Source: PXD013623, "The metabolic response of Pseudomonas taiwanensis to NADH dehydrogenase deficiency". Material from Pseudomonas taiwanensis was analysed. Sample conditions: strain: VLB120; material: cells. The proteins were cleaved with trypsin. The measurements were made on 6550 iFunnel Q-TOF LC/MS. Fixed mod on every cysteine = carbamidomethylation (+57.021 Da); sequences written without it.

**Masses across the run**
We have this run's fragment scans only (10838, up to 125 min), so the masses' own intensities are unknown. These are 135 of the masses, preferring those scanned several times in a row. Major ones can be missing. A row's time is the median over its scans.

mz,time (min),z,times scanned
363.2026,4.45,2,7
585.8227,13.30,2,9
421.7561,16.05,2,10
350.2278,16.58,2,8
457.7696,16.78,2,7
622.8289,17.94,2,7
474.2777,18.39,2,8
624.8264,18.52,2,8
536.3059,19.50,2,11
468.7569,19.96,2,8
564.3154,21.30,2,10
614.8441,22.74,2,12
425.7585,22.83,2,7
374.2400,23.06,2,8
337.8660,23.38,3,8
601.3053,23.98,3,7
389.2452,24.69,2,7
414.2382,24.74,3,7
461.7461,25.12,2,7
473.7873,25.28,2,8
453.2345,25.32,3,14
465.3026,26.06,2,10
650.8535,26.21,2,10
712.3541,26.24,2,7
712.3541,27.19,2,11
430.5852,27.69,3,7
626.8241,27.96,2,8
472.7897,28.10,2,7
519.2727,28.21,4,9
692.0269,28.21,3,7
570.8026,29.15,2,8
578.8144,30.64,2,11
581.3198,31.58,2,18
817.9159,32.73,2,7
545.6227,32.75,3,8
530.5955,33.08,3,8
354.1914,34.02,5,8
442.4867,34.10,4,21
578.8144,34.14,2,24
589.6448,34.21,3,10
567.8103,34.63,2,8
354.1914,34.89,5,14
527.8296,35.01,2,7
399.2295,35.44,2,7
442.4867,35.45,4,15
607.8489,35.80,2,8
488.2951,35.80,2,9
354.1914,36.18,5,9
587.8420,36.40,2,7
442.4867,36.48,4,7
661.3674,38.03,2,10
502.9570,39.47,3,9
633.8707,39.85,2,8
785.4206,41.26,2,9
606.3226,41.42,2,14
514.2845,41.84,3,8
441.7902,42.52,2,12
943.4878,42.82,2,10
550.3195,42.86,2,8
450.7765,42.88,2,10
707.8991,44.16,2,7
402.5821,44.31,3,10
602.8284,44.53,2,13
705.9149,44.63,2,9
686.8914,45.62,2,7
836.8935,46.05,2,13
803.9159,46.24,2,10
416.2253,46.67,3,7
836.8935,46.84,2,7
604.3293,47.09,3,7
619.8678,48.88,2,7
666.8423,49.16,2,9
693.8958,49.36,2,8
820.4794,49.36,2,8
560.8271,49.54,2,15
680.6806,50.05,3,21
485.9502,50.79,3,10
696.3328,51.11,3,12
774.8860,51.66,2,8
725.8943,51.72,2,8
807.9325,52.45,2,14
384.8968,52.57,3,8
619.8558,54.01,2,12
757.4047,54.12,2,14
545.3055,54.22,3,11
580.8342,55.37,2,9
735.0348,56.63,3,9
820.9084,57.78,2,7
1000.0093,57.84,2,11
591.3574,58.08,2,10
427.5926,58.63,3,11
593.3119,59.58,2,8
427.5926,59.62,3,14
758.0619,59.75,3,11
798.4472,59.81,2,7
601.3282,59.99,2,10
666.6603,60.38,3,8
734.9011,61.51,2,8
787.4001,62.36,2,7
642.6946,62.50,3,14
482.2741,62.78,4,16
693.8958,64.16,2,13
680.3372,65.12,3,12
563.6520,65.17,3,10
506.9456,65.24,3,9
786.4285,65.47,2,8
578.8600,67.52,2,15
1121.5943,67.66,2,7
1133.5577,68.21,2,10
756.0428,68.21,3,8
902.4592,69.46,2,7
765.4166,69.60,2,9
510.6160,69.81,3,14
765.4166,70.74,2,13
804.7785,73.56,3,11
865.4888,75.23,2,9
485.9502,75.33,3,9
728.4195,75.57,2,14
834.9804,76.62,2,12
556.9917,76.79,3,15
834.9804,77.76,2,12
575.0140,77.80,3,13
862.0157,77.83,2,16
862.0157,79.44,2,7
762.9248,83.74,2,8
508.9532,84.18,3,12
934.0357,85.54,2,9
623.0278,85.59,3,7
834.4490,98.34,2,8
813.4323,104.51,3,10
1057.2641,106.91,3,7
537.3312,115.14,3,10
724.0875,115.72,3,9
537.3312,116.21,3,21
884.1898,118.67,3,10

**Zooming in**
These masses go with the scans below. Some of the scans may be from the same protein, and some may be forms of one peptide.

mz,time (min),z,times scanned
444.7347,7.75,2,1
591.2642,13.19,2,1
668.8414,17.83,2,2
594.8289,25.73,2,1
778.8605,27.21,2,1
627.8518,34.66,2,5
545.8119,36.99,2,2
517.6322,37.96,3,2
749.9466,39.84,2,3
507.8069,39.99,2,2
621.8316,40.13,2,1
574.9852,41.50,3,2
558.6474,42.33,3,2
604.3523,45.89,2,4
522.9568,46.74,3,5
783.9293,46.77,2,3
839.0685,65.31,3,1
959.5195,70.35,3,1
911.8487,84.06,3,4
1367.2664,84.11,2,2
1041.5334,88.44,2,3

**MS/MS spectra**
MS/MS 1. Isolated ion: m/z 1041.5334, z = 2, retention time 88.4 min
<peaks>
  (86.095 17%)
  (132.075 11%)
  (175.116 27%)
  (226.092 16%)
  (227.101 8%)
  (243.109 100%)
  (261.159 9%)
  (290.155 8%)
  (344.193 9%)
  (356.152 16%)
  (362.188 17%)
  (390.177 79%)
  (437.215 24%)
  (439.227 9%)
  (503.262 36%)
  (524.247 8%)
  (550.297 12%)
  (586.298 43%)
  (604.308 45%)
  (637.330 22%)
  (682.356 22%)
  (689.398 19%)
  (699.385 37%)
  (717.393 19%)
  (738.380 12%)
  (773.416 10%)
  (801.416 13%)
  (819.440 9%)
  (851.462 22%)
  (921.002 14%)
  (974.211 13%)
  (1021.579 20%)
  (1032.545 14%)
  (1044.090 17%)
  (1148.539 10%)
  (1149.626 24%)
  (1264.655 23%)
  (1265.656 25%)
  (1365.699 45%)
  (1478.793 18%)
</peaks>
Best candidate: NQFLTLTN(+0.98)GAGILTSIFDR, almost certain
From: Large ribosomal subunit assembly factor BipA (typA, A0ABR6V296)
Labelled peaks: immonium L/I (86.095); y1 (175.116); b2 (243.109); FL internal (261.159); b3 (390.177); y3 (437.215); b4 (503.262); y4 (550.297); b5-H2O (586.298); b5 (604.308); y5 (637.330); a6 (689.398); b6-H2O (699.385); b6 (717.393); y6 (738.380); b7-NH3 (801.416); y7 (851.462); p-H2O++ (1032.545); y11 (1149.626); y12 (1264.655); y12 M+1 (1265.656); y13 (1365.699); y14 (1478.793)

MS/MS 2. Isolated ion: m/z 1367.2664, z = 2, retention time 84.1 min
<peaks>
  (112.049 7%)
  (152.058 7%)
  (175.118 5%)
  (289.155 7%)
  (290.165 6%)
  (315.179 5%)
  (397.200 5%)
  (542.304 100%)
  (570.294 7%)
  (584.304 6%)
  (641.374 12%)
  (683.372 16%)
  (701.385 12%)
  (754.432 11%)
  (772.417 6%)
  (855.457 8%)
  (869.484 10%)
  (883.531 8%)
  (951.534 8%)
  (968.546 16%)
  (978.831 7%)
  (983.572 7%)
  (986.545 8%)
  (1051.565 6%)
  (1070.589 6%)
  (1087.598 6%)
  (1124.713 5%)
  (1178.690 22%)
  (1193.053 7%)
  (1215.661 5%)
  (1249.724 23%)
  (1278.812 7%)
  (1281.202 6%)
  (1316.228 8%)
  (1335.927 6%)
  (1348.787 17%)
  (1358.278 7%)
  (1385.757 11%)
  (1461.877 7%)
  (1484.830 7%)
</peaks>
Best candidate: IATGSATVATITGAGIVAPVIDLVPGVNR, highly likely
From: GntP family permease (HU747_02855, A0ABR6V1Z6)
Labelled peaks: y1 (175.118); y5 (542.304); b7-H2O (584.304); y6 (641.374); b8-H2O (683.372); b8 (701.385); b9 (772.417); b10-H2O (855.457); y8 (869.484); b11-H2O (968.546); b11 (986.545); b12 (1087.598); y11 (1178.690); b14 (1215.661); y12 (1249.724); y13 (1348.787); p-H2O++ (1358.278); b16 (1385.757); y14 (1461.877); b17 (1484.830)

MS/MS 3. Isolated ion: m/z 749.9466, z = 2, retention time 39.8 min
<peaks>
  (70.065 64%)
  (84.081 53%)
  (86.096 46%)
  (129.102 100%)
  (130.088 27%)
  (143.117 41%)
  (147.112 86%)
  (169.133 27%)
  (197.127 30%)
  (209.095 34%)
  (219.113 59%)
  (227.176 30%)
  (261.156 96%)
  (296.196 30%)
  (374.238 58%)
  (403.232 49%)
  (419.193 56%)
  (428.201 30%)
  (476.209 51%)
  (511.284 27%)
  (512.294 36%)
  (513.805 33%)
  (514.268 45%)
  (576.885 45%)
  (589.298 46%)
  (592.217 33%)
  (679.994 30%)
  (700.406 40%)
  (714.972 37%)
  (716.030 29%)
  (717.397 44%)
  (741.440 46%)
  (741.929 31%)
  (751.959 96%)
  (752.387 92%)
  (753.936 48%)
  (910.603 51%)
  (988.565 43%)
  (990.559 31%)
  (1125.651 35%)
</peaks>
Best candidate: AFEAGLKPIVVINK, almost certain
From: Large ribosomal subunit assembly factor BipA (typA, A0ABR6V296)
Labelled peaks: immonium P (70.065); immonium K-NH3 (84.081); immonium L/I (86.096); y1-H2O (129.102); y1-NH3 (130.088); y1 (147.112); b2 (219.113); y2 (261.156); y3 (374.238); b4 (419.193); b5 (476.209); b10++ (513.805); b6 (589.298); b7 (717.397); p-NH3++ (741.440); y8 (910.603); b11 (1125.651)

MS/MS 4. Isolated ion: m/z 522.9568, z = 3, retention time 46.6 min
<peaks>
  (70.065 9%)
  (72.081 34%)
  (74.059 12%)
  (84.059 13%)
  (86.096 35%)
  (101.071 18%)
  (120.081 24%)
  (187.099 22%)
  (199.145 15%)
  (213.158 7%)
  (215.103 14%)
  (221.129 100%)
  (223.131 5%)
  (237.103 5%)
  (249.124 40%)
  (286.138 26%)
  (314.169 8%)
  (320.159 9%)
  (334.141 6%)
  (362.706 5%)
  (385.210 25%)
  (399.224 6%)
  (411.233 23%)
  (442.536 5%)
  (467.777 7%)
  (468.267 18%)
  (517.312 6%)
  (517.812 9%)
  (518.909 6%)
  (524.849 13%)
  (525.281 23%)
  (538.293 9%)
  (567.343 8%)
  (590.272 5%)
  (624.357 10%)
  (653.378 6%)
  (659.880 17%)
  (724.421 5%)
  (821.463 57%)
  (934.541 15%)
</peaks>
Best candidate: TFADVVLPAEHIVR, almost certain
From: GntP family permease (HU747_02855, A0ABR6V1Z6)
Labelled peaks: immonium P (70.065); immonium V (72.081); a1 (74.059); immonium L/I (86.096); immonium F (120.081); VV internal (199.145); VL internal (213.158); DV internal (215.103); a2 (221.129); b2 (249.124); ADV internal (286.138); DVV internal (314.169); b3 (320.159); FAD internal (334.141); y6++ (362.706); ADVV internal (385.210); y7++ (411.233); y8++ (467.777); y9++ (517.312); y11++ (624.357); y5 (653.378); y12++ (659.880); y6 (724.421); y7 (821.463); y8 (934.541)

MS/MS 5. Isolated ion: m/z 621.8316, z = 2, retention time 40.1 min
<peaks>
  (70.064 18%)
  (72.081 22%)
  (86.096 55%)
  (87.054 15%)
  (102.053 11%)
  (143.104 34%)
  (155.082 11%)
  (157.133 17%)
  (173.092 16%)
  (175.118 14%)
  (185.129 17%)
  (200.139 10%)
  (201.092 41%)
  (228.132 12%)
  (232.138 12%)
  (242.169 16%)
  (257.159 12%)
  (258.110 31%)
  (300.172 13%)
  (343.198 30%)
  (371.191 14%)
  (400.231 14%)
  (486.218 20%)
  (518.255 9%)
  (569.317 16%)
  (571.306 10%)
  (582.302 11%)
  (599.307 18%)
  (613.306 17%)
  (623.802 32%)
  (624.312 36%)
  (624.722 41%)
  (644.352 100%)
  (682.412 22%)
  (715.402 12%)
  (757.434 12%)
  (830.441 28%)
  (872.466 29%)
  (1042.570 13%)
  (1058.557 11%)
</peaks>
Best candidate: AEGIDIPFPQR, highly likely
From: Small-conductance mechanosensitive channel (ICN73_11275, A0A7L9GLV9)
Labelled peaks: immonium P (70.064); immonium L/I (86.096); a2 (173.092); y1 (175.118); b3 (258.110); a4 (343.198); b4 (371.191); y3 (400.231); b5 (486.218); a6 (571.306); b6 (599.307); p-NH3++ (613.306); y5 (644.352); y6 (757.434); y7 (872.466); y9 (1042.570)

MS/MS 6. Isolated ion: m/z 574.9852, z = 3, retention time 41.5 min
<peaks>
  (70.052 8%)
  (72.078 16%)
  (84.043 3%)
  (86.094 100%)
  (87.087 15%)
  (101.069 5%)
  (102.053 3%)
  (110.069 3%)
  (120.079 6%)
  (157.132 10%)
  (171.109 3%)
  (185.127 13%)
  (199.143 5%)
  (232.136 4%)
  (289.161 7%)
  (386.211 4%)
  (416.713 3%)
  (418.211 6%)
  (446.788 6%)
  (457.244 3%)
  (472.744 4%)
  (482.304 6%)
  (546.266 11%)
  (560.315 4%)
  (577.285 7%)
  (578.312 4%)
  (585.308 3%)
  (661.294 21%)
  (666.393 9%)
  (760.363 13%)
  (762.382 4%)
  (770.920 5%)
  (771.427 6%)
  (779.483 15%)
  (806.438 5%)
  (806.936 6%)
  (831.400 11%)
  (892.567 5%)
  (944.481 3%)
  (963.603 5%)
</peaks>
Best candidate: AIRPDLILAVDQEGGR, almost certain
From: Beta-hexosaminidase (nagZ, A0ABR6V886)
Labelled peaks: immonium V (72.078); immonium L/I (86.094); a2 (157.132); b2 (185.127); y3 (289.161); y4 (418.211); b8++ (446.788); y9++ (472.744); b9++ (482.304); y5 (546.266); y6 (661.294); b6 (666.393); y7 (760.363); b7 (779.483); y8 (831.400); b8 (892.567); y9 (944.481); b9 (963.603)

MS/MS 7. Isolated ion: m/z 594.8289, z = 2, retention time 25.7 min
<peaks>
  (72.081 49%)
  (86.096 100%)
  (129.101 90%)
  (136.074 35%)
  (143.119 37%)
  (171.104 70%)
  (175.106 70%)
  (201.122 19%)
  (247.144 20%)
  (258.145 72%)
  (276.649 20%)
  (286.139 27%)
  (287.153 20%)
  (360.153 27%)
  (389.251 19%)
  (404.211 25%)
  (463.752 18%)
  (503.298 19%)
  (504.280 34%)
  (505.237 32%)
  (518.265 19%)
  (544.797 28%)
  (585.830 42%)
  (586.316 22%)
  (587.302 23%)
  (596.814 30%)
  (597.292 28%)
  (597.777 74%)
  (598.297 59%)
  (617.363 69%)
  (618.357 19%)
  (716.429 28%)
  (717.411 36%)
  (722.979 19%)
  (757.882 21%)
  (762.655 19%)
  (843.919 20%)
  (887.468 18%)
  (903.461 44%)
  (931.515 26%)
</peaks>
Best candidate: LGSSQVLDTIR, almost certain
From: NAD kinase (nadK, A0A7L9G9I1)
Labelled peaks: immonium V (72.081); immonium L/I (86.096); a2 (143.119); b3 (258.145); GSSQ internal (360.153); y3 (389.251); y4 (504.280); p-H2O++ (585.830); p-NH3++ (586.316); y5 (617.363); y6 (716.429); y8 (931.515)

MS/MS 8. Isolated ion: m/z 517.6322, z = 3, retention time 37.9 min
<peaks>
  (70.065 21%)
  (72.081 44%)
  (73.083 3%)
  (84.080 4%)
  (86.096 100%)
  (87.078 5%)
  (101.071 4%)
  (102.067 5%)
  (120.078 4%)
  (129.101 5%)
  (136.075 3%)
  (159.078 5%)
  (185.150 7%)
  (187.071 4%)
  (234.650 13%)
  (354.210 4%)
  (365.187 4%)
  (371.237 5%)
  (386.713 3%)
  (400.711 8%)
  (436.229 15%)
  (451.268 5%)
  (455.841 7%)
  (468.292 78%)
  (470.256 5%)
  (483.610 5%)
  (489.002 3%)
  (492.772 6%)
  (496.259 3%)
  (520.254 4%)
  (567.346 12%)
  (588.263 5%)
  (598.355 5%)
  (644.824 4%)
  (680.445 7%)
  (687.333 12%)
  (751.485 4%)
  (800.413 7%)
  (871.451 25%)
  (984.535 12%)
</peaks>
Best candidate: ASGKDEVIALVPPVR, almost certain
From: Large ribosomal subunit assembly factor BipA (typA, A0ABR6V296)
Labelled peaks: immonium P (70.065); immonium V (72.081); immonium V M+1 (73.083); immonium K-NH3 (84.080); immonium L/I (86.096); b2 (159.078); y4++ (234.650); y3-NH3 (354.210); y3 (371.237); b8++ (400.711); b9++ (436.229); y4-NH3 (451.268); y4 (468.292); b10++ (492.772); b6 (588.263); y6 (680.445); b7 (687.333); y7 (751.485); b8 (800.413); b9 (871.451); b10 (984.535)

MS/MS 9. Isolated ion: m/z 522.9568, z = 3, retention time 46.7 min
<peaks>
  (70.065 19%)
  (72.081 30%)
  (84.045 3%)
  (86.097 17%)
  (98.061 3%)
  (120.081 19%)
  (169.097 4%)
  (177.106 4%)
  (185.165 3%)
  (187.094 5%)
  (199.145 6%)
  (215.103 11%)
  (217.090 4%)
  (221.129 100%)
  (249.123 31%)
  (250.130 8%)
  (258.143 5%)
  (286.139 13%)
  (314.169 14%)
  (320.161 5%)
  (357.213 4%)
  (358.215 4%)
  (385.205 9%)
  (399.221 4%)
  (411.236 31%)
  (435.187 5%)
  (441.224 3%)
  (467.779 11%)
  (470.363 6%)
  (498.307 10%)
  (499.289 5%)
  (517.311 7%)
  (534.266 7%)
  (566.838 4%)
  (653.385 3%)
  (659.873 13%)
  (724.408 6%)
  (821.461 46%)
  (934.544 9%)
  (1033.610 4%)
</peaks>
Same precursor as scan 4 and at about the same time. Recurring here: that scan's y5, y6, y7, y7++, y8, y8++, y9++ and y12++.
Best candidate: TFADVVLPAEHIVR, almost certain
From: GntP family permease (HU747_02855, A0ABR6V1Z6)
Labelled peaks: immonium P (70.065); immonium V (72.081); immonium E-H2O (84.045); immonium L/I (86.097); immonium F (120.081); PA internal (169.097); VV internal (199.145); DV internal (215.103); a2 (221.129); b2 (249.123); ADV internal (286.139); DVV internal (314.169); b3 (320.161); ADVV internal (385.205); y7++ (411.236); b4 (435.187); y8++ (467.779); y9++ (517.311); b5 (534.266); y10++ (566.838); y5 (653.385); y12++ (659.873); y6 (724.408); y7 (821.461); y8 (934.544); y9 (1033.610)

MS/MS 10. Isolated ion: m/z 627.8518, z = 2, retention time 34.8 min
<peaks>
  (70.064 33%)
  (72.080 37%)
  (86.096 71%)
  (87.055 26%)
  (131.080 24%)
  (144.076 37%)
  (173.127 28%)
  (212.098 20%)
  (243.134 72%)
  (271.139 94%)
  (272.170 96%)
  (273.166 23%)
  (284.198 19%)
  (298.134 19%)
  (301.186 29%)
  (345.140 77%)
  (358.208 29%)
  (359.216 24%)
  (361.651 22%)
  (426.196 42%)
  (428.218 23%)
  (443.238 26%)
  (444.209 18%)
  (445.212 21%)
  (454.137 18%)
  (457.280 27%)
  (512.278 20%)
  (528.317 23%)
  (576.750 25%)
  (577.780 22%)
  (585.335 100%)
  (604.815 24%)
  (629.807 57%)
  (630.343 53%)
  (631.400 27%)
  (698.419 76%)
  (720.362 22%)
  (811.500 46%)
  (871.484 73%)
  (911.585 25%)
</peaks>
Best candidate: SADAVLLGAVGGPK, almost certain
From: 3-isopropylmalate dehydrogenase (leuB, A0ABR6VE25)
Labelled peaks: immonium P (70.064); immonium V (72.080); immonium L/I (86.096); a2 (131.080); AVL internal (284.198); y3 (301.186); b4 (345.140); y4 (358.208); b5-H2O (426.196); b5 (444.209); y5 (457.280); y6 (528.317); y7 (585.335); y8 (698.419); y9 (811.500)

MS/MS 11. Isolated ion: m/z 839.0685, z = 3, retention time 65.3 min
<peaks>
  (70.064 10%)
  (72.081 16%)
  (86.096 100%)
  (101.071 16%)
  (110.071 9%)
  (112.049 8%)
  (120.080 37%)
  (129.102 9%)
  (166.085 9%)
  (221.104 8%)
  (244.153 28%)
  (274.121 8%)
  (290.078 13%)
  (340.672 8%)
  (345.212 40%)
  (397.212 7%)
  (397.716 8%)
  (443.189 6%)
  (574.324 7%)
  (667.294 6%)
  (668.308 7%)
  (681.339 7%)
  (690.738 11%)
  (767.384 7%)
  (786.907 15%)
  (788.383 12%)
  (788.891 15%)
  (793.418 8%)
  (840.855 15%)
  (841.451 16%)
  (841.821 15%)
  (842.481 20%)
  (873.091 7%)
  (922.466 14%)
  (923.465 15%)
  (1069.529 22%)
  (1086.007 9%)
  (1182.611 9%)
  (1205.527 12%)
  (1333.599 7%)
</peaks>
Best candidate: HTLEQALEFIQDDELCEVTPK, highly likely
From: Large ribosomal subunit assembly factor BipA (typA, A0ABR6V296)
Labelled peaks: immonium P (70.064); immonium V (72.081); immonium L/I (86.096); immonium Q (101.071); immonium H (110.071); immonium F (120.080); y1-H2O (129.102); b2-H2O (221.104); LC internal (274.121); CE internal (290.078); b6++ (340.672); y3 (345.212); b7++ (397.212); y11++ (667.294); y13-H2O++ (788.383); y13-H2O++ M+1 (788.891); b7 (793.418); b8 (922.466); b8 M+1 (923.465); b9 (1069.529); b18++ (1086.007); b10 (1182.611); y10 (1205.527); y11 (1333.599)

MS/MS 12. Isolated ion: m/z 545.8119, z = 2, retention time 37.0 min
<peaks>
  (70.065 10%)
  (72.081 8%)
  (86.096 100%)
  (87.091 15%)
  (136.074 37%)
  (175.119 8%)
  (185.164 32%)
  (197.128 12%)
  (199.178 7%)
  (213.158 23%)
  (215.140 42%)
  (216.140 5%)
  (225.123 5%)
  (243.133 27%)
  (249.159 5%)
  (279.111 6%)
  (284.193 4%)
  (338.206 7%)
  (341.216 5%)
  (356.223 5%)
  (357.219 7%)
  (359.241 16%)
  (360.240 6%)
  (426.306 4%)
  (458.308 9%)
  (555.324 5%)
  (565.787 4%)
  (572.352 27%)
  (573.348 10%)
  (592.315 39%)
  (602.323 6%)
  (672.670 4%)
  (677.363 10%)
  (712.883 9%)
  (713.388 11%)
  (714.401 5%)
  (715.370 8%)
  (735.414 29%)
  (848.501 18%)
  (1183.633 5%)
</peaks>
Best candidate: ELLYNVALR, almost certain
From: Large ribosomal subunit assembly factor BipA (typA, A0ABR6V296)
Labelled peaks: immonium V (72.081); immonium L/I (86.096); immonium Y (136.074); y1 (175.119); a2 (215.140); b2-H2O (225.123); b2 (243.133); b3-H2O (338.206); y3 (359.241); y4 (458.308); y5-NH3 (555.324); y5 (572.352); b6-NH3 (715.370); y6 (735.414); y7 (848.501)

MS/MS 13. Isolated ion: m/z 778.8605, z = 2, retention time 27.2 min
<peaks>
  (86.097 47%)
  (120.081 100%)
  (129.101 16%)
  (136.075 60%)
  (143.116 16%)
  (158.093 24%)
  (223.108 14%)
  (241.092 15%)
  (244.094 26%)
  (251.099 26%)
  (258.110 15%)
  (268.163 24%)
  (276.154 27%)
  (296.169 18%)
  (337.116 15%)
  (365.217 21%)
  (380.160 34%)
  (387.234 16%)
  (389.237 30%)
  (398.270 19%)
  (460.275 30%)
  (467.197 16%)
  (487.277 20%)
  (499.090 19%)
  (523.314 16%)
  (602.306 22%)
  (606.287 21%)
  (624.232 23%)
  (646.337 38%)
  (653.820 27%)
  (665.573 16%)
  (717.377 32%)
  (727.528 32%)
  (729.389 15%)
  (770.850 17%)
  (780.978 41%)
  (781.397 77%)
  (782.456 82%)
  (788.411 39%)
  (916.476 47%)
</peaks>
Best candidate: YSFNEQAAADAIEK, almost certain
From: 3-isopropylmalate dehydrogenase (leuB, A0ABR6VE25)
Labelled peaks: immonium L/I (86.097); immonium F (120.081); y1-H2O (129.101); immonium Y (136.075); a2 (223.108); NE internal (244.094); b2 (251.099); y2 (276.154); b3-H2O (380.160); y3 (389.237); y4 (460.275); b5-NH3 (624.232); y6 (646.337); y12++ (653.820); y7 (717.377); y8 (788.411); y9 (916.476)

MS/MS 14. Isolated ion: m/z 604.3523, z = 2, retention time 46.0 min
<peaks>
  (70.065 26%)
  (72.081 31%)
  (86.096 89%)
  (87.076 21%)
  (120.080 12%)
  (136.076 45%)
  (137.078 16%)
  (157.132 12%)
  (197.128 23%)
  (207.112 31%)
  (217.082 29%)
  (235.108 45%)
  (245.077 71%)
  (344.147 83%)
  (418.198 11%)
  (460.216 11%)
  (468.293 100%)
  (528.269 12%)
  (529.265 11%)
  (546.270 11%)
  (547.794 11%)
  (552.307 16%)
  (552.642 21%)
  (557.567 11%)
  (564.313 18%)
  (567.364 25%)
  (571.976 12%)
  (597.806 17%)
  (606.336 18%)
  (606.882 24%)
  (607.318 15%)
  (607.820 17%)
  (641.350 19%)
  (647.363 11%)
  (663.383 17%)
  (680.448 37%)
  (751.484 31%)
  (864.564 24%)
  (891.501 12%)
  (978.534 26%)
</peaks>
Against scan 8, this peptide measures about 343.18 Da lighter. The peaks in common include scan 8's y4, y6 and y7. Moved by the same mass: scan 8's b6 to 245.077 (b2 here), b7 to 344.147 (b3 here), b9 to 528.269 (b5 here), b10 to 641.350 (b6 here).
Best candidate: DEVIALVPPVR, almost certain
From: Large ribosomal subunit assembly factor BipA (typA, A0ABR6V296)
Labelled peaks: immonium P (70.065); immonium V (72.081); immonium L/I (86.096); VP internal (197.128); a2 (217.082); b2 (245.077); b3 (344.147); y4 (468.293); b5 (528.269); y5 (567.364); b6 (641.350); y6 (680.448); y7 (751.484); y8 (864.564)

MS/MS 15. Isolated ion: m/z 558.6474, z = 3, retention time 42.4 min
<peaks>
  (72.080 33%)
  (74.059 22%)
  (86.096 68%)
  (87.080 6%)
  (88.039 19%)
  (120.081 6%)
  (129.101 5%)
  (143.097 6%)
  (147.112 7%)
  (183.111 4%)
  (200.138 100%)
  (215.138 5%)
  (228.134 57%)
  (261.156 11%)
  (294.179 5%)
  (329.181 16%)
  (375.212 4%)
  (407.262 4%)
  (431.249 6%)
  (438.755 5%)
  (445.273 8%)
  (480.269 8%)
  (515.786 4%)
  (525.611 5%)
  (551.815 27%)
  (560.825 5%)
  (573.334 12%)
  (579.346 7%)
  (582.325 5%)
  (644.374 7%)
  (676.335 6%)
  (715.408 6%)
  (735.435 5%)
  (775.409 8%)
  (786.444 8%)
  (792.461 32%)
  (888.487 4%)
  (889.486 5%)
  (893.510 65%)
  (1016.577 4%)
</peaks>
Best candidate: VPGHVDAVLAAAQALNK, almost certain
From: thioredoxin-dependent peroxiredoxin (HU747_19545, A0ABR6VBS2)
Labelled peaks: immonium V (72.080); y1++ (74.059); immonium L/I (86.096); immonium D (88.039); y1-H2O (129.101); y1 (147.112); y2 (261.156); y4 (445.273); b10++ (480.269); b11++ (515.786); y5 (573.334); y6 (644.374); b7 (676.335); y7 (715.408); b8 (775.409); y8 (786.444); b9 (888.487)

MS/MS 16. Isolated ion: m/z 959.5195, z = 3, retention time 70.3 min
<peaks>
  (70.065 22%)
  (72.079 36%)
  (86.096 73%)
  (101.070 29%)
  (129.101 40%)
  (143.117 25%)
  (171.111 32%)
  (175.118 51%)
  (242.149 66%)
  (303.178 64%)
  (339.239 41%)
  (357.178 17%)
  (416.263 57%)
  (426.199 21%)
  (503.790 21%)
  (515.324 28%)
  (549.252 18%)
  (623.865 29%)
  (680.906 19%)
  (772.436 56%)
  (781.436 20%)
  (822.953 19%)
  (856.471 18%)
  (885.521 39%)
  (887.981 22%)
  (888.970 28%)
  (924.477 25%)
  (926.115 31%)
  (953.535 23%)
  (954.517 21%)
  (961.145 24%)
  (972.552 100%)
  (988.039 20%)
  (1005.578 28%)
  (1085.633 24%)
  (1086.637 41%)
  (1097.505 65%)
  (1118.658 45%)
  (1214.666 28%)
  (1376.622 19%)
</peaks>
Best candidate: AVAPLKPAADAIQLDSTELSIEQVLQR, almost certain
From: Cytidylate kinase (cmk, A0A7L9GMK4)
Labelled peaks: immonium P (70.065); immonium V (72.079); immonium L/I (86.096); immonium Q (101.070); a2 (143.117); b2 (171.111); y1 (175.118); b3 (242.149); y2 (303.178); PLK internal (339.239); QLD internal (357.178); y3 (416.263); PAADA internal (426.199); y4 (515.324); b13++ (623.865); y6 (772.436); b16++ (781.436); b17-H2O++ (822.953); y7 (885.521); b18-NH3++ (887.981); p-H2O+++ (953.535); y8 (972.552); b20-NH3++ (988.039); b11 (1005.578); y9 (1085.633); b12 (1118.658); y10 (1214.666)

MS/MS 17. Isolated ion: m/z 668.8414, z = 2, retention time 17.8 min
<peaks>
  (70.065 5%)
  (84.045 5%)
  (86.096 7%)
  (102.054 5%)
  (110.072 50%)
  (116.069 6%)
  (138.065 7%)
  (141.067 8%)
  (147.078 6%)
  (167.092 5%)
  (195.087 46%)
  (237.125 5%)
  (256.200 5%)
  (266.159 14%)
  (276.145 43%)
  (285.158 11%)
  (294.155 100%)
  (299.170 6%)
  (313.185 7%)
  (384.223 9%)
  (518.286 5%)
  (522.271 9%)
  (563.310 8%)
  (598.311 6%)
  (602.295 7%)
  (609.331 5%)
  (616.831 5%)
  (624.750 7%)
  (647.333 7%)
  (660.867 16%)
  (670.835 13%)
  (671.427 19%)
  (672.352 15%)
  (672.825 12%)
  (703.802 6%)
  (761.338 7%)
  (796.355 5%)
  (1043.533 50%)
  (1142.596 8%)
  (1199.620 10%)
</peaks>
Best candidate: HGVPLADETLER, highly likely
From: 3-isopropylmalate dehydrogenase (leuB, A0ABR6VE25)
Labelled peaks: immonium P (70.065); immonium E-H2O (84.045); immonium L/I (86.096); immonium E (102.054); immonium H (110.072); a2 (167.092); b2 (195.087); a3 (266.159); b3-H2O (276.145); b3 (294.155); y4 (518.286); y9++ (522.271); y5 (647.333); b7-H2O (672.352); y9 (1043.533); y10 (1142.596); y11 (1199.620)

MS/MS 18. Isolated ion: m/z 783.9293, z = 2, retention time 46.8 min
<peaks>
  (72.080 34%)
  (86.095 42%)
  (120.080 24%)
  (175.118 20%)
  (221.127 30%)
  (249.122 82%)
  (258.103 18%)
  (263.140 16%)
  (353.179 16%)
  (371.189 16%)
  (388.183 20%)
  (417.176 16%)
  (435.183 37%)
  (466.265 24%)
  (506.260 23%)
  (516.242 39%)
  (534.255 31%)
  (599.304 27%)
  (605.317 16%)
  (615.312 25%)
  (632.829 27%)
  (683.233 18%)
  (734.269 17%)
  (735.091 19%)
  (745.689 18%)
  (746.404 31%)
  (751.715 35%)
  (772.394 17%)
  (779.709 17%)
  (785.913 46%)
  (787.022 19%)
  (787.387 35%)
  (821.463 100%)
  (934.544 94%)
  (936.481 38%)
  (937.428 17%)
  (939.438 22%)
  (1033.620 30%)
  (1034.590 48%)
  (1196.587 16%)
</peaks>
The same neutral mass as scan 4, in a different charge state and at about the same time. Recurring here: that scan's b2, y7 and y8.
Best candidate: TFADVVLPAEHIVR, highly likely
From: GntP family permease (HU747_02855, A0ABR6V1Z6)
Labelled peaks: immonium V (72.080); immonium L/I (86.095); immonium F (120.080); y1 (175.118); a2 (221.127); b2 (249.122); b4-H2O (417.176); b4 (435.183); a5 (506.260); b5-H2O (516.242); b5 (534.255); b6-H2O (615.312); b7 (746.404); y7 (821.463); y8 (934.544); y9 (1033.620)

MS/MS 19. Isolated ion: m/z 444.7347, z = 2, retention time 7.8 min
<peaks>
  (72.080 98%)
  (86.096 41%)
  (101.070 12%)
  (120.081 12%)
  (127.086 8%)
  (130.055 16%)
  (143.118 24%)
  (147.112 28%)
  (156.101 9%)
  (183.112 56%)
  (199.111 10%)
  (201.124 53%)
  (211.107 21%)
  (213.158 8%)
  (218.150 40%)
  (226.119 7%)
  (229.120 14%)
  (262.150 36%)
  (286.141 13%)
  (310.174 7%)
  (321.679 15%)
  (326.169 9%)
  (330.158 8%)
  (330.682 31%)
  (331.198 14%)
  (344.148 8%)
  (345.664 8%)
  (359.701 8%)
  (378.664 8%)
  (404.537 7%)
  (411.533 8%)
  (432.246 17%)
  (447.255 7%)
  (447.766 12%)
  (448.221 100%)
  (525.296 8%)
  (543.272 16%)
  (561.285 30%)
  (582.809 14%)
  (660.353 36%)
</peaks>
Best candidate: EVVEDVAK, almost certain
From: 3-isopropylmalate dehydrogenase (leuB, A0ABR6VE25)
Labelled peaks: immonium V (72.080); y1 (147.112); a2 (201.124); b2-H2O (211.107); y2 (218.150); b2 (229.120); DVA internal (286.141); b3-H2O (310.174); y6-H2O++ (321.679); y6++ (330.682); VED internal (344.148); y4 (432.246); y5-H2O (543.272); y5 (561.285); y6 (660.353)

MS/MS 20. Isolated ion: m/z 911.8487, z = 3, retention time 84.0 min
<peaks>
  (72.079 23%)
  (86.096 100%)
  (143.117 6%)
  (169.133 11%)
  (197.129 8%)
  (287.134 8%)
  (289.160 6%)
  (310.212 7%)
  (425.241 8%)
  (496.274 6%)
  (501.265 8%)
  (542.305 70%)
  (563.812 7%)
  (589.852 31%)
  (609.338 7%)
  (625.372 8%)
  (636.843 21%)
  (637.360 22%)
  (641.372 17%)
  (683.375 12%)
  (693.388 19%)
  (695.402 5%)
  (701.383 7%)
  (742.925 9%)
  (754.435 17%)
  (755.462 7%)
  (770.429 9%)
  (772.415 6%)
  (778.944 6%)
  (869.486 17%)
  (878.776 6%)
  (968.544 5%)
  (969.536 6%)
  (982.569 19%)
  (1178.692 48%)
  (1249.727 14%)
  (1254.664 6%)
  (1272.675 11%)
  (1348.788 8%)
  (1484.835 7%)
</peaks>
The same neutral mass as scan 2, in a different charge state and at about the same time. The peaks in common include that scan's b9, b17, y5, y6, y8, y11, y12 and y13.
Best candidate: IATGSATVATITGAGIVAPVIDLVPGVNR, highly likely
From: GntP family permease (HU747_02855, A0ABR6V1Z6)
Labelled peaks: immonium V (72.079); immonium L/I (86.096); PV-CO internal (169.133); PV internal (197.129); TGAG internal (287.134); y2 (289.160); PVI internal (310.212); PVID internal (425.241); b6 (501.265); y5 (542.305); y11++ (589.852); y12++ (625.372); y6 (641.372); b8-H2O (683.375); b8 (701.383); b9 (772.415); y8 (869.486); b11-H2O (968.544); y9 (982.569); y11 (1178.692); y12 (1249.727); b15-H2O (1254.664); b15 (1272.675); y13 (1348.788); b17 (1484.835)

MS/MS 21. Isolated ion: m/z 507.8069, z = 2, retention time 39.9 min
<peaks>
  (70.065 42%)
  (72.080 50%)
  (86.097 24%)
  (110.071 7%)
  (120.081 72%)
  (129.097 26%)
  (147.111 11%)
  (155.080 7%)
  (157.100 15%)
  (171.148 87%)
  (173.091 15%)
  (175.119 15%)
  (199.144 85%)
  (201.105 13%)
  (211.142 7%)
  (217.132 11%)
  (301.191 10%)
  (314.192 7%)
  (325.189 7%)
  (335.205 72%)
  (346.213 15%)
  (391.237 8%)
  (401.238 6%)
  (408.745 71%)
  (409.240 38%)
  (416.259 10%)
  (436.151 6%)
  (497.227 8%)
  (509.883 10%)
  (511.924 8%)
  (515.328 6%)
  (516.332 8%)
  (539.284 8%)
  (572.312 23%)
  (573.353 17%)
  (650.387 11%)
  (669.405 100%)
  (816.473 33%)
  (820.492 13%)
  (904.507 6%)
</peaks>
Best candidate: VVFPGVGAIR, almost certain
From: Imidazole glycerol phosphate synthase subunit HisH (hisH, A0ABR6V9F8)
Labelled peaks: immonium P (70.065); immonium V (72.080); immonium L/I (86.097); immonium F (120.081); PG internal (155.080); a2 (171.148); y1 (175.119); b2 (199.144); y7++ (335.205); b3 (346.213); y8++ (408.745); y4 (416.259); y5 (515.328); y7 (669.405); y8 (816.473)

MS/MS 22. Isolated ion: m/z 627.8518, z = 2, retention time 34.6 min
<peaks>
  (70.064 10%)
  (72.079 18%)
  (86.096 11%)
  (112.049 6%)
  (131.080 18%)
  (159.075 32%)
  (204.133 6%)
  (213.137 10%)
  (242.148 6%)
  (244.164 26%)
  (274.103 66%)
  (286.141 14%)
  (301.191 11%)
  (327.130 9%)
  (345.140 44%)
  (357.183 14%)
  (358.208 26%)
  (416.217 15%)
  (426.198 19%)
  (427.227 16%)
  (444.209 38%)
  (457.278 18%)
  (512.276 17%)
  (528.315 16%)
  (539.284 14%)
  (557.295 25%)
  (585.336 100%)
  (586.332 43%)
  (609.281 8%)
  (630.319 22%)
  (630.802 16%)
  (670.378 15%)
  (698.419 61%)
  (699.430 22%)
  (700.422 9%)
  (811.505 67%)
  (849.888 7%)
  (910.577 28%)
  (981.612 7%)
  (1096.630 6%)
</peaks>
The same precursor as scan 10 and at about the same time. Shared peaks include that scan's b5, y3, y4, y5, y6, y7, y8 and y9.
Best candidate: SADAVLLGAVGGPK, almost certain
From: 3-isopropylmalate dehydrogenase (leuB, A0ABR6VE25)
Labelled peaks: immonium P (70.064); immonium V (72.079); immonium L/I (86.096); a2 (131.080); b2 (159.075); LGA internal (242.148); y2 (244.164); b3 (274.103); DAV internal (286.141); y3 (301.191); b4-H2O (327.130); b4 (345.140); y4 (358.208); a5 (416.217); b5-H2O (426.198); b5 (444.209); y5 (457.278); y6 (528.315); b6-H2O (539.284); b6 (557.295); y7 (585.336); b7 (670.378); y8 (698.419); y9 (811.505); y10 (910.577); y11 (981.612); y12 (1096.630)

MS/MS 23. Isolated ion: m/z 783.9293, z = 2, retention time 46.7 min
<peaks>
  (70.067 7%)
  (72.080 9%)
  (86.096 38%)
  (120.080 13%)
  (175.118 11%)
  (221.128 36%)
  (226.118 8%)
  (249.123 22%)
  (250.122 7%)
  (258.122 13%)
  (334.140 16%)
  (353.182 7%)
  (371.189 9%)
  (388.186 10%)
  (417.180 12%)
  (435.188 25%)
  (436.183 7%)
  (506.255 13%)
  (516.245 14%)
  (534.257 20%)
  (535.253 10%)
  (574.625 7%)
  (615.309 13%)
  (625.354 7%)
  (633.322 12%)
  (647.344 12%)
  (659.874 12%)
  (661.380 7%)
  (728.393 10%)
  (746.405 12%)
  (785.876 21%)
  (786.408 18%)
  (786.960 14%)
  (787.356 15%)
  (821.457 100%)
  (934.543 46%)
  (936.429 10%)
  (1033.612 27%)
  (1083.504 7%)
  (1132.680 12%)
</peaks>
Same precursor as scan 18 and at about the same time. Shared peaks include scan 18's b2, b4, b5, b7, y1, y7, y8 and y9.
Best candidate: TFADVVLPAEHIVR, almost certain
From: GntP family permease (HU747_02855, A0ABR6V1Z6)
Labelled peaks: immonium P (70.067); immonium V (72.080); immonium L/I (86.096); immonium F (120.080); y1 (175.118); a2 (221.128); b2 (249.123); FAD internal (334.140); b4-H2O (417.180); b4 (435.188); a5 (506.255); b5-H2O (516.245); b5 (534.257); b6-H2O (615.309); b6 (633.322); b12++ (647.344); y12++ (659.874); b7-H2O (728.393); b7 (746.405); y7 (821.457); y8 (934.543); y9 (1033.612); y10 (1132.680)

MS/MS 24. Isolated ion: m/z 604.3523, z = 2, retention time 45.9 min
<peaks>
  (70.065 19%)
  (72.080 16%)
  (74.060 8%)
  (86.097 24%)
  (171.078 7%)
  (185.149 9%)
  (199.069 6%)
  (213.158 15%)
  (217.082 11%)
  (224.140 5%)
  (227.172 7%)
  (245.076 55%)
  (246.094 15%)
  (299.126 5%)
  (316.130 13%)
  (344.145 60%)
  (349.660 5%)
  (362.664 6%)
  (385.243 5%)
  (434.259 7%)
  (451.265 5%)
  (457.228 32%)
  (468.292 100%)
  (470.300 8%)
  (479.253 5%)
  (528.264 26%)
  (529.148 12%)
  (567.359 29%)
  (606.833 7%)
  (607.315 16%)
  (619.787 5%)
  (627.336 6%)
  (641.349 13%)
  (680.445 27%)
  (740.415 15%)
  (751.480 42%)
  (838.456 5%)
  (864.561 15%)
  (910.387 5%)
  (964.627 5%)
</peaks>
Same precursor as scan 14 and at about the same time. Shared peaks include that scan's b3, b5, b6, y4, y5, y6, y7 and y8.
Best candidate: DEVIALVPPVR, almost certain
From: Large ribosomal subunit assembly factor BipA (typA, A0ABR6V296)
Labelled peaks: immonium P (70.065); immonium V (72.080); immonium L/I (86.097); VI internal (213.158); a2 (217.082); b2 (245.076); b3 (344.145); y4-NH3 (451.265); b4 (457.228); y4 (468.292); b5 (528.264); y5 (567.359); b6 (641.349); y6 (680.445); b7 (740.415); y7 (751.480); y8 (864.561)

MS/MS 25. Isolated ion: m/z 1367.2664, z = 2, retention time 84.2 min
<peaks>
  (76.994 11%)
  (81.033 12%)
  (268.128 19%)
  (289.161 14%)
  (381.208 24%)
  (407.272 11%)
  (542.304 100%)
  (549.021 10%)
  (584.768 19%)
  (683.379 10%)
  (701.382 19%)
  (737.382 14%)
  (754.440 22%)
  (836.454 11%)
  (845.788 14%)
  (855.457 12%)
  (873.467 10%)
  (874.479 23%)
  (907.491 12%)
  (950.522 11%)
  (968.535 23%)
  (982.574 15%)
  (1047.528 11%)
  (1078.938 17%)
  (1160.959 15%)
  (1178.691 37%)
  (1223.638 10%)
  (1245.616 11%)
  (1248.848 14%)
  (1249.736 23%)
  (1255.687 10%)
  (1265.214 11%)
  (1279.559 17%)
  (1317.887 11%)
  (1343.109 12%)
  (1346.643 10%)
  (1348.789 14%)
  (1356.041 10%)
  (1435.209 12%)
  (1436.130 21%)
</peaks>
Same precursor as scan 2 and at about the same time. The peaks in common include scan 2's b8, y5, y11, y12 and y13.
Best candidate: IATGSATVATITGAGIVAPVIDLVPGVNR, highly likely
From: GntP family permease (HU747_02855, A0ABR6V1Z6)
Labelled peaks: y2 (289.161); y5 (542.304); b8-H2O (683.379); b8 (701.382); b10-H2O (855.457); b10 (873.467); b11-H2O (968.535); y9 (982.574); y11 (1178.691); y12 (1249.736); y13 (1348.789)

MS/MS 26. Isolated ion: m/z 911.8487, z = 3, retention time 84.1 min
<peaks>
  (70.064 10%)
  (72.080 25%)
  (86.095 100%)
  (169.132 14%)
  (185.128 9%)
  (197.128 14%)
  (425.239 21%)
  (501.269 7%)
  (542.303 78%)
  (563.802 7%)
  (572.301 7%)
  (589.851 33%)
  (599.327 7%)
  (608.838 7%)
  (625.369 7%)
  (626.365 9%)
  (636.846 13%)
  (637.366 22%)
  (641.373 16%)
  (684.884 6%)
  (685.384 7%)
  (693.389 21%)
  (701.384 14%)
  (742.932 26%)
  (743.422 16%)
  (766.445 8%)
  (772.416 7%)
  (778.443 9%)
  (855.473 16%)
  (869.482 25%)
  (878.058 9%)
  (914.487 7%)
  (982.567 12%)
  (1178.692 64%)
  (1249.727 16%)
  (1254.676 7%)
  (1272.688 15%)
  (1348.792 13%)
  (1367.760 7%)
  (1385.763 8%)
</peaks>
Same precursor as scan 20 and at about the same time. Shared peaks include scan 20's y6, y8, y9, y11, y11++, y12, y12++ and y13.
Best candidate: IATGSATVATITGAGIVAPVIDLVPGVNR, highly likely
From: GntP family permease (HU747_02855, A0ABR6V1Z6)
Labelled peaks: immonium P (70.064); immonium V (72.080); immonium L/I (86.095); PV-CO internal (169.132); b2 (185.128); PV internal (197.128); PVID internal (425.239); b6 (501.269); y5 (542.303); y11++ (589.851); y12++ (625.369); y6 (641.373); b8 (701.384); b9 (772.416); y8 (869.482); y9 (982.567); y11 (1178.692); y12 (1249.727); b15-H2O (1254.676); b15 (1272.688); y13 (1348.792); b16-H2O (1367.760); b16 (1385.763)

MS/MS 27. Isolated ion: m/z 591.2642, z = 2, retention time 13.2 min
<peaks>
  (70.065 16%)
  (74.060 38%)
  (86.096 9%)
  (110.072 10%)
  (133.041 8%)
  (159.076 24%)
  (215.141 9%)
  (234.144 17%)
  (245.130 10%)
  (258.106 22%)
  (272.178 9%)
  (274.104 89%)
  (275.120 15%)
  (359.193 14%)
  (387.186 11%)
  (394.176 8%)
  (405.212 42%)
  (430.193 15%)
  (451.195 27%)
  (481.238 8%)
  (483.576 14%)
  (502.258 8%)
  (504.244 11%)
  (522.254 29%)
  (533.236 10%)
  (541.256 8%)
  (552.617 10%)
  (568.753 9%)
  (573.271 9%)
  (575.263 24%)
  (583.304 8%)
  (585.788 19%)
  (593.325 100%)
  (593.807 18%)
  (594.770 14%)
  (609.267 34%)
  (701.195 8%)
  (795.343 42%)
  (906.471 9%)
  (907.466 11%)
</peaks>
Best candidate: TGDIWSAGCSK, almost certain
From: 3-isopropylmalate dehydrogenase (leuB, A0ABR6VE25)
Labelled peaks: a1 (74.060); immonium L/I (86.096); b2 (159.076); y2 (234.144); b3 (274.104); a4 (359.193); b4 (387.186); y3 (394.176); y4 (451.195); b5 (573.271); y6 (609.267); y7 (795.343)

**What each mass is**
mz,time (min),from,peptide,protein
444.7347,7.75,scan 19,EVVEDVAK,leuB
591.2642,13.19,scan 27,TGDIWSAGCSK,leuB
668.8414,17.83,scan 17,HGVPLADETLER,leuB
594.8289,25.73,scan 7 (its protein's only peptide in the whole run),LGSSQVLDTIR,nadK (rests on one peptide)
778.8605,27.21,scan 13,YSFNEQAAADAIEK,leuB
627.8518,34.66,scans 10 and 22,SADAVLLGAVGGPK,leuB
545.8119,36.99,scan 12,ELLYNVALR,typA
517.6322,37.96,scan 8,ASGKDEVIALVPPVR,typA
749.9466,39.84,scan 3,AFEAGLKPIVVINK,typA
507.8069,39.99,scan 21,VVFPGVGAIR,hisH
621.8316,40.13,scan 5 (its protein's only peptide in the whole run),AEGIDIPFPQR,Small-conductance mechanosensitive channel (A0A7L9GLV9) (rests on one peptide)
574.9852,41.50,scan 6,AIRPDLILAVDQEGGR,nagZ
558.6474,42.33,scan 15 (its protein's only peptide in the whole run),VPGHVDAVLAAAQALNK,thioredoxin-dependent peroxiredoxin (A0ABR6VBS2) (rests on one peptide)
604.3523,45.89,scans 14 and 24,DEVIALVPPVR,typA
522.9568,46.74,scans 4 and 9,TFADVVLPAEHIVR,GntP family permease (A0ABR6V1Z6)
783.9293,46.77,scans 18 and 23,TFADVVLPAEHIVR,GntP family permease (A0ABR6V1Z6)
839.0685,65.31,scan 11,HTLEQALEFIQDDELCEVTPK,typA
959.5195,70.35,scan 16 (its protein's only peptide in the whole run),AVAPLKPAADAIQLDSTELSIEQVLQR,cmk (rests on one peptide)
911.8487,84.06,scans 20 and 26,IATGSATVATITGAGIVAPVIDLVPGVNR,GntP family permease (A0ABR6V1Z6)
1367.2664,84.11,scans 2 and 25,IATGSATVATITGAGIVAPVIDLVPGVNR,GntP family permease (A0ABR6V1Z6)
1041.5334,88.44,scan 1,NQFLTLTN(+0.98)GAGILTSIFDR,typA

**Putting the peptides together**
- Scans 1, 3, 8, 11, 12, 14 and 24: 6 peptides of Large ribosomal subunit assembly factor BipA (typA, A0ABR6V296). These scans cover residues 116-129, 338-346, 453-471 and 548-583 of its 606 residues.
- Scans 2, 4, 9, 18, 20, 23, 25 and 26: 2 peptides of GntP family permease (HU747_02855, A0ABR6V1Z6). These scans cover residues 251-264 and 360-388 of its 450 residues.
- Scans 10, 13, 17, 19, 22 and 27: 5 peptides of 3-isopropylmalate dehydrogenase (leuB, A0ABR6VE25). These scans cover residues 51-62, 65-78, 204-211, 308-321 and 333-343 of its 360 residues.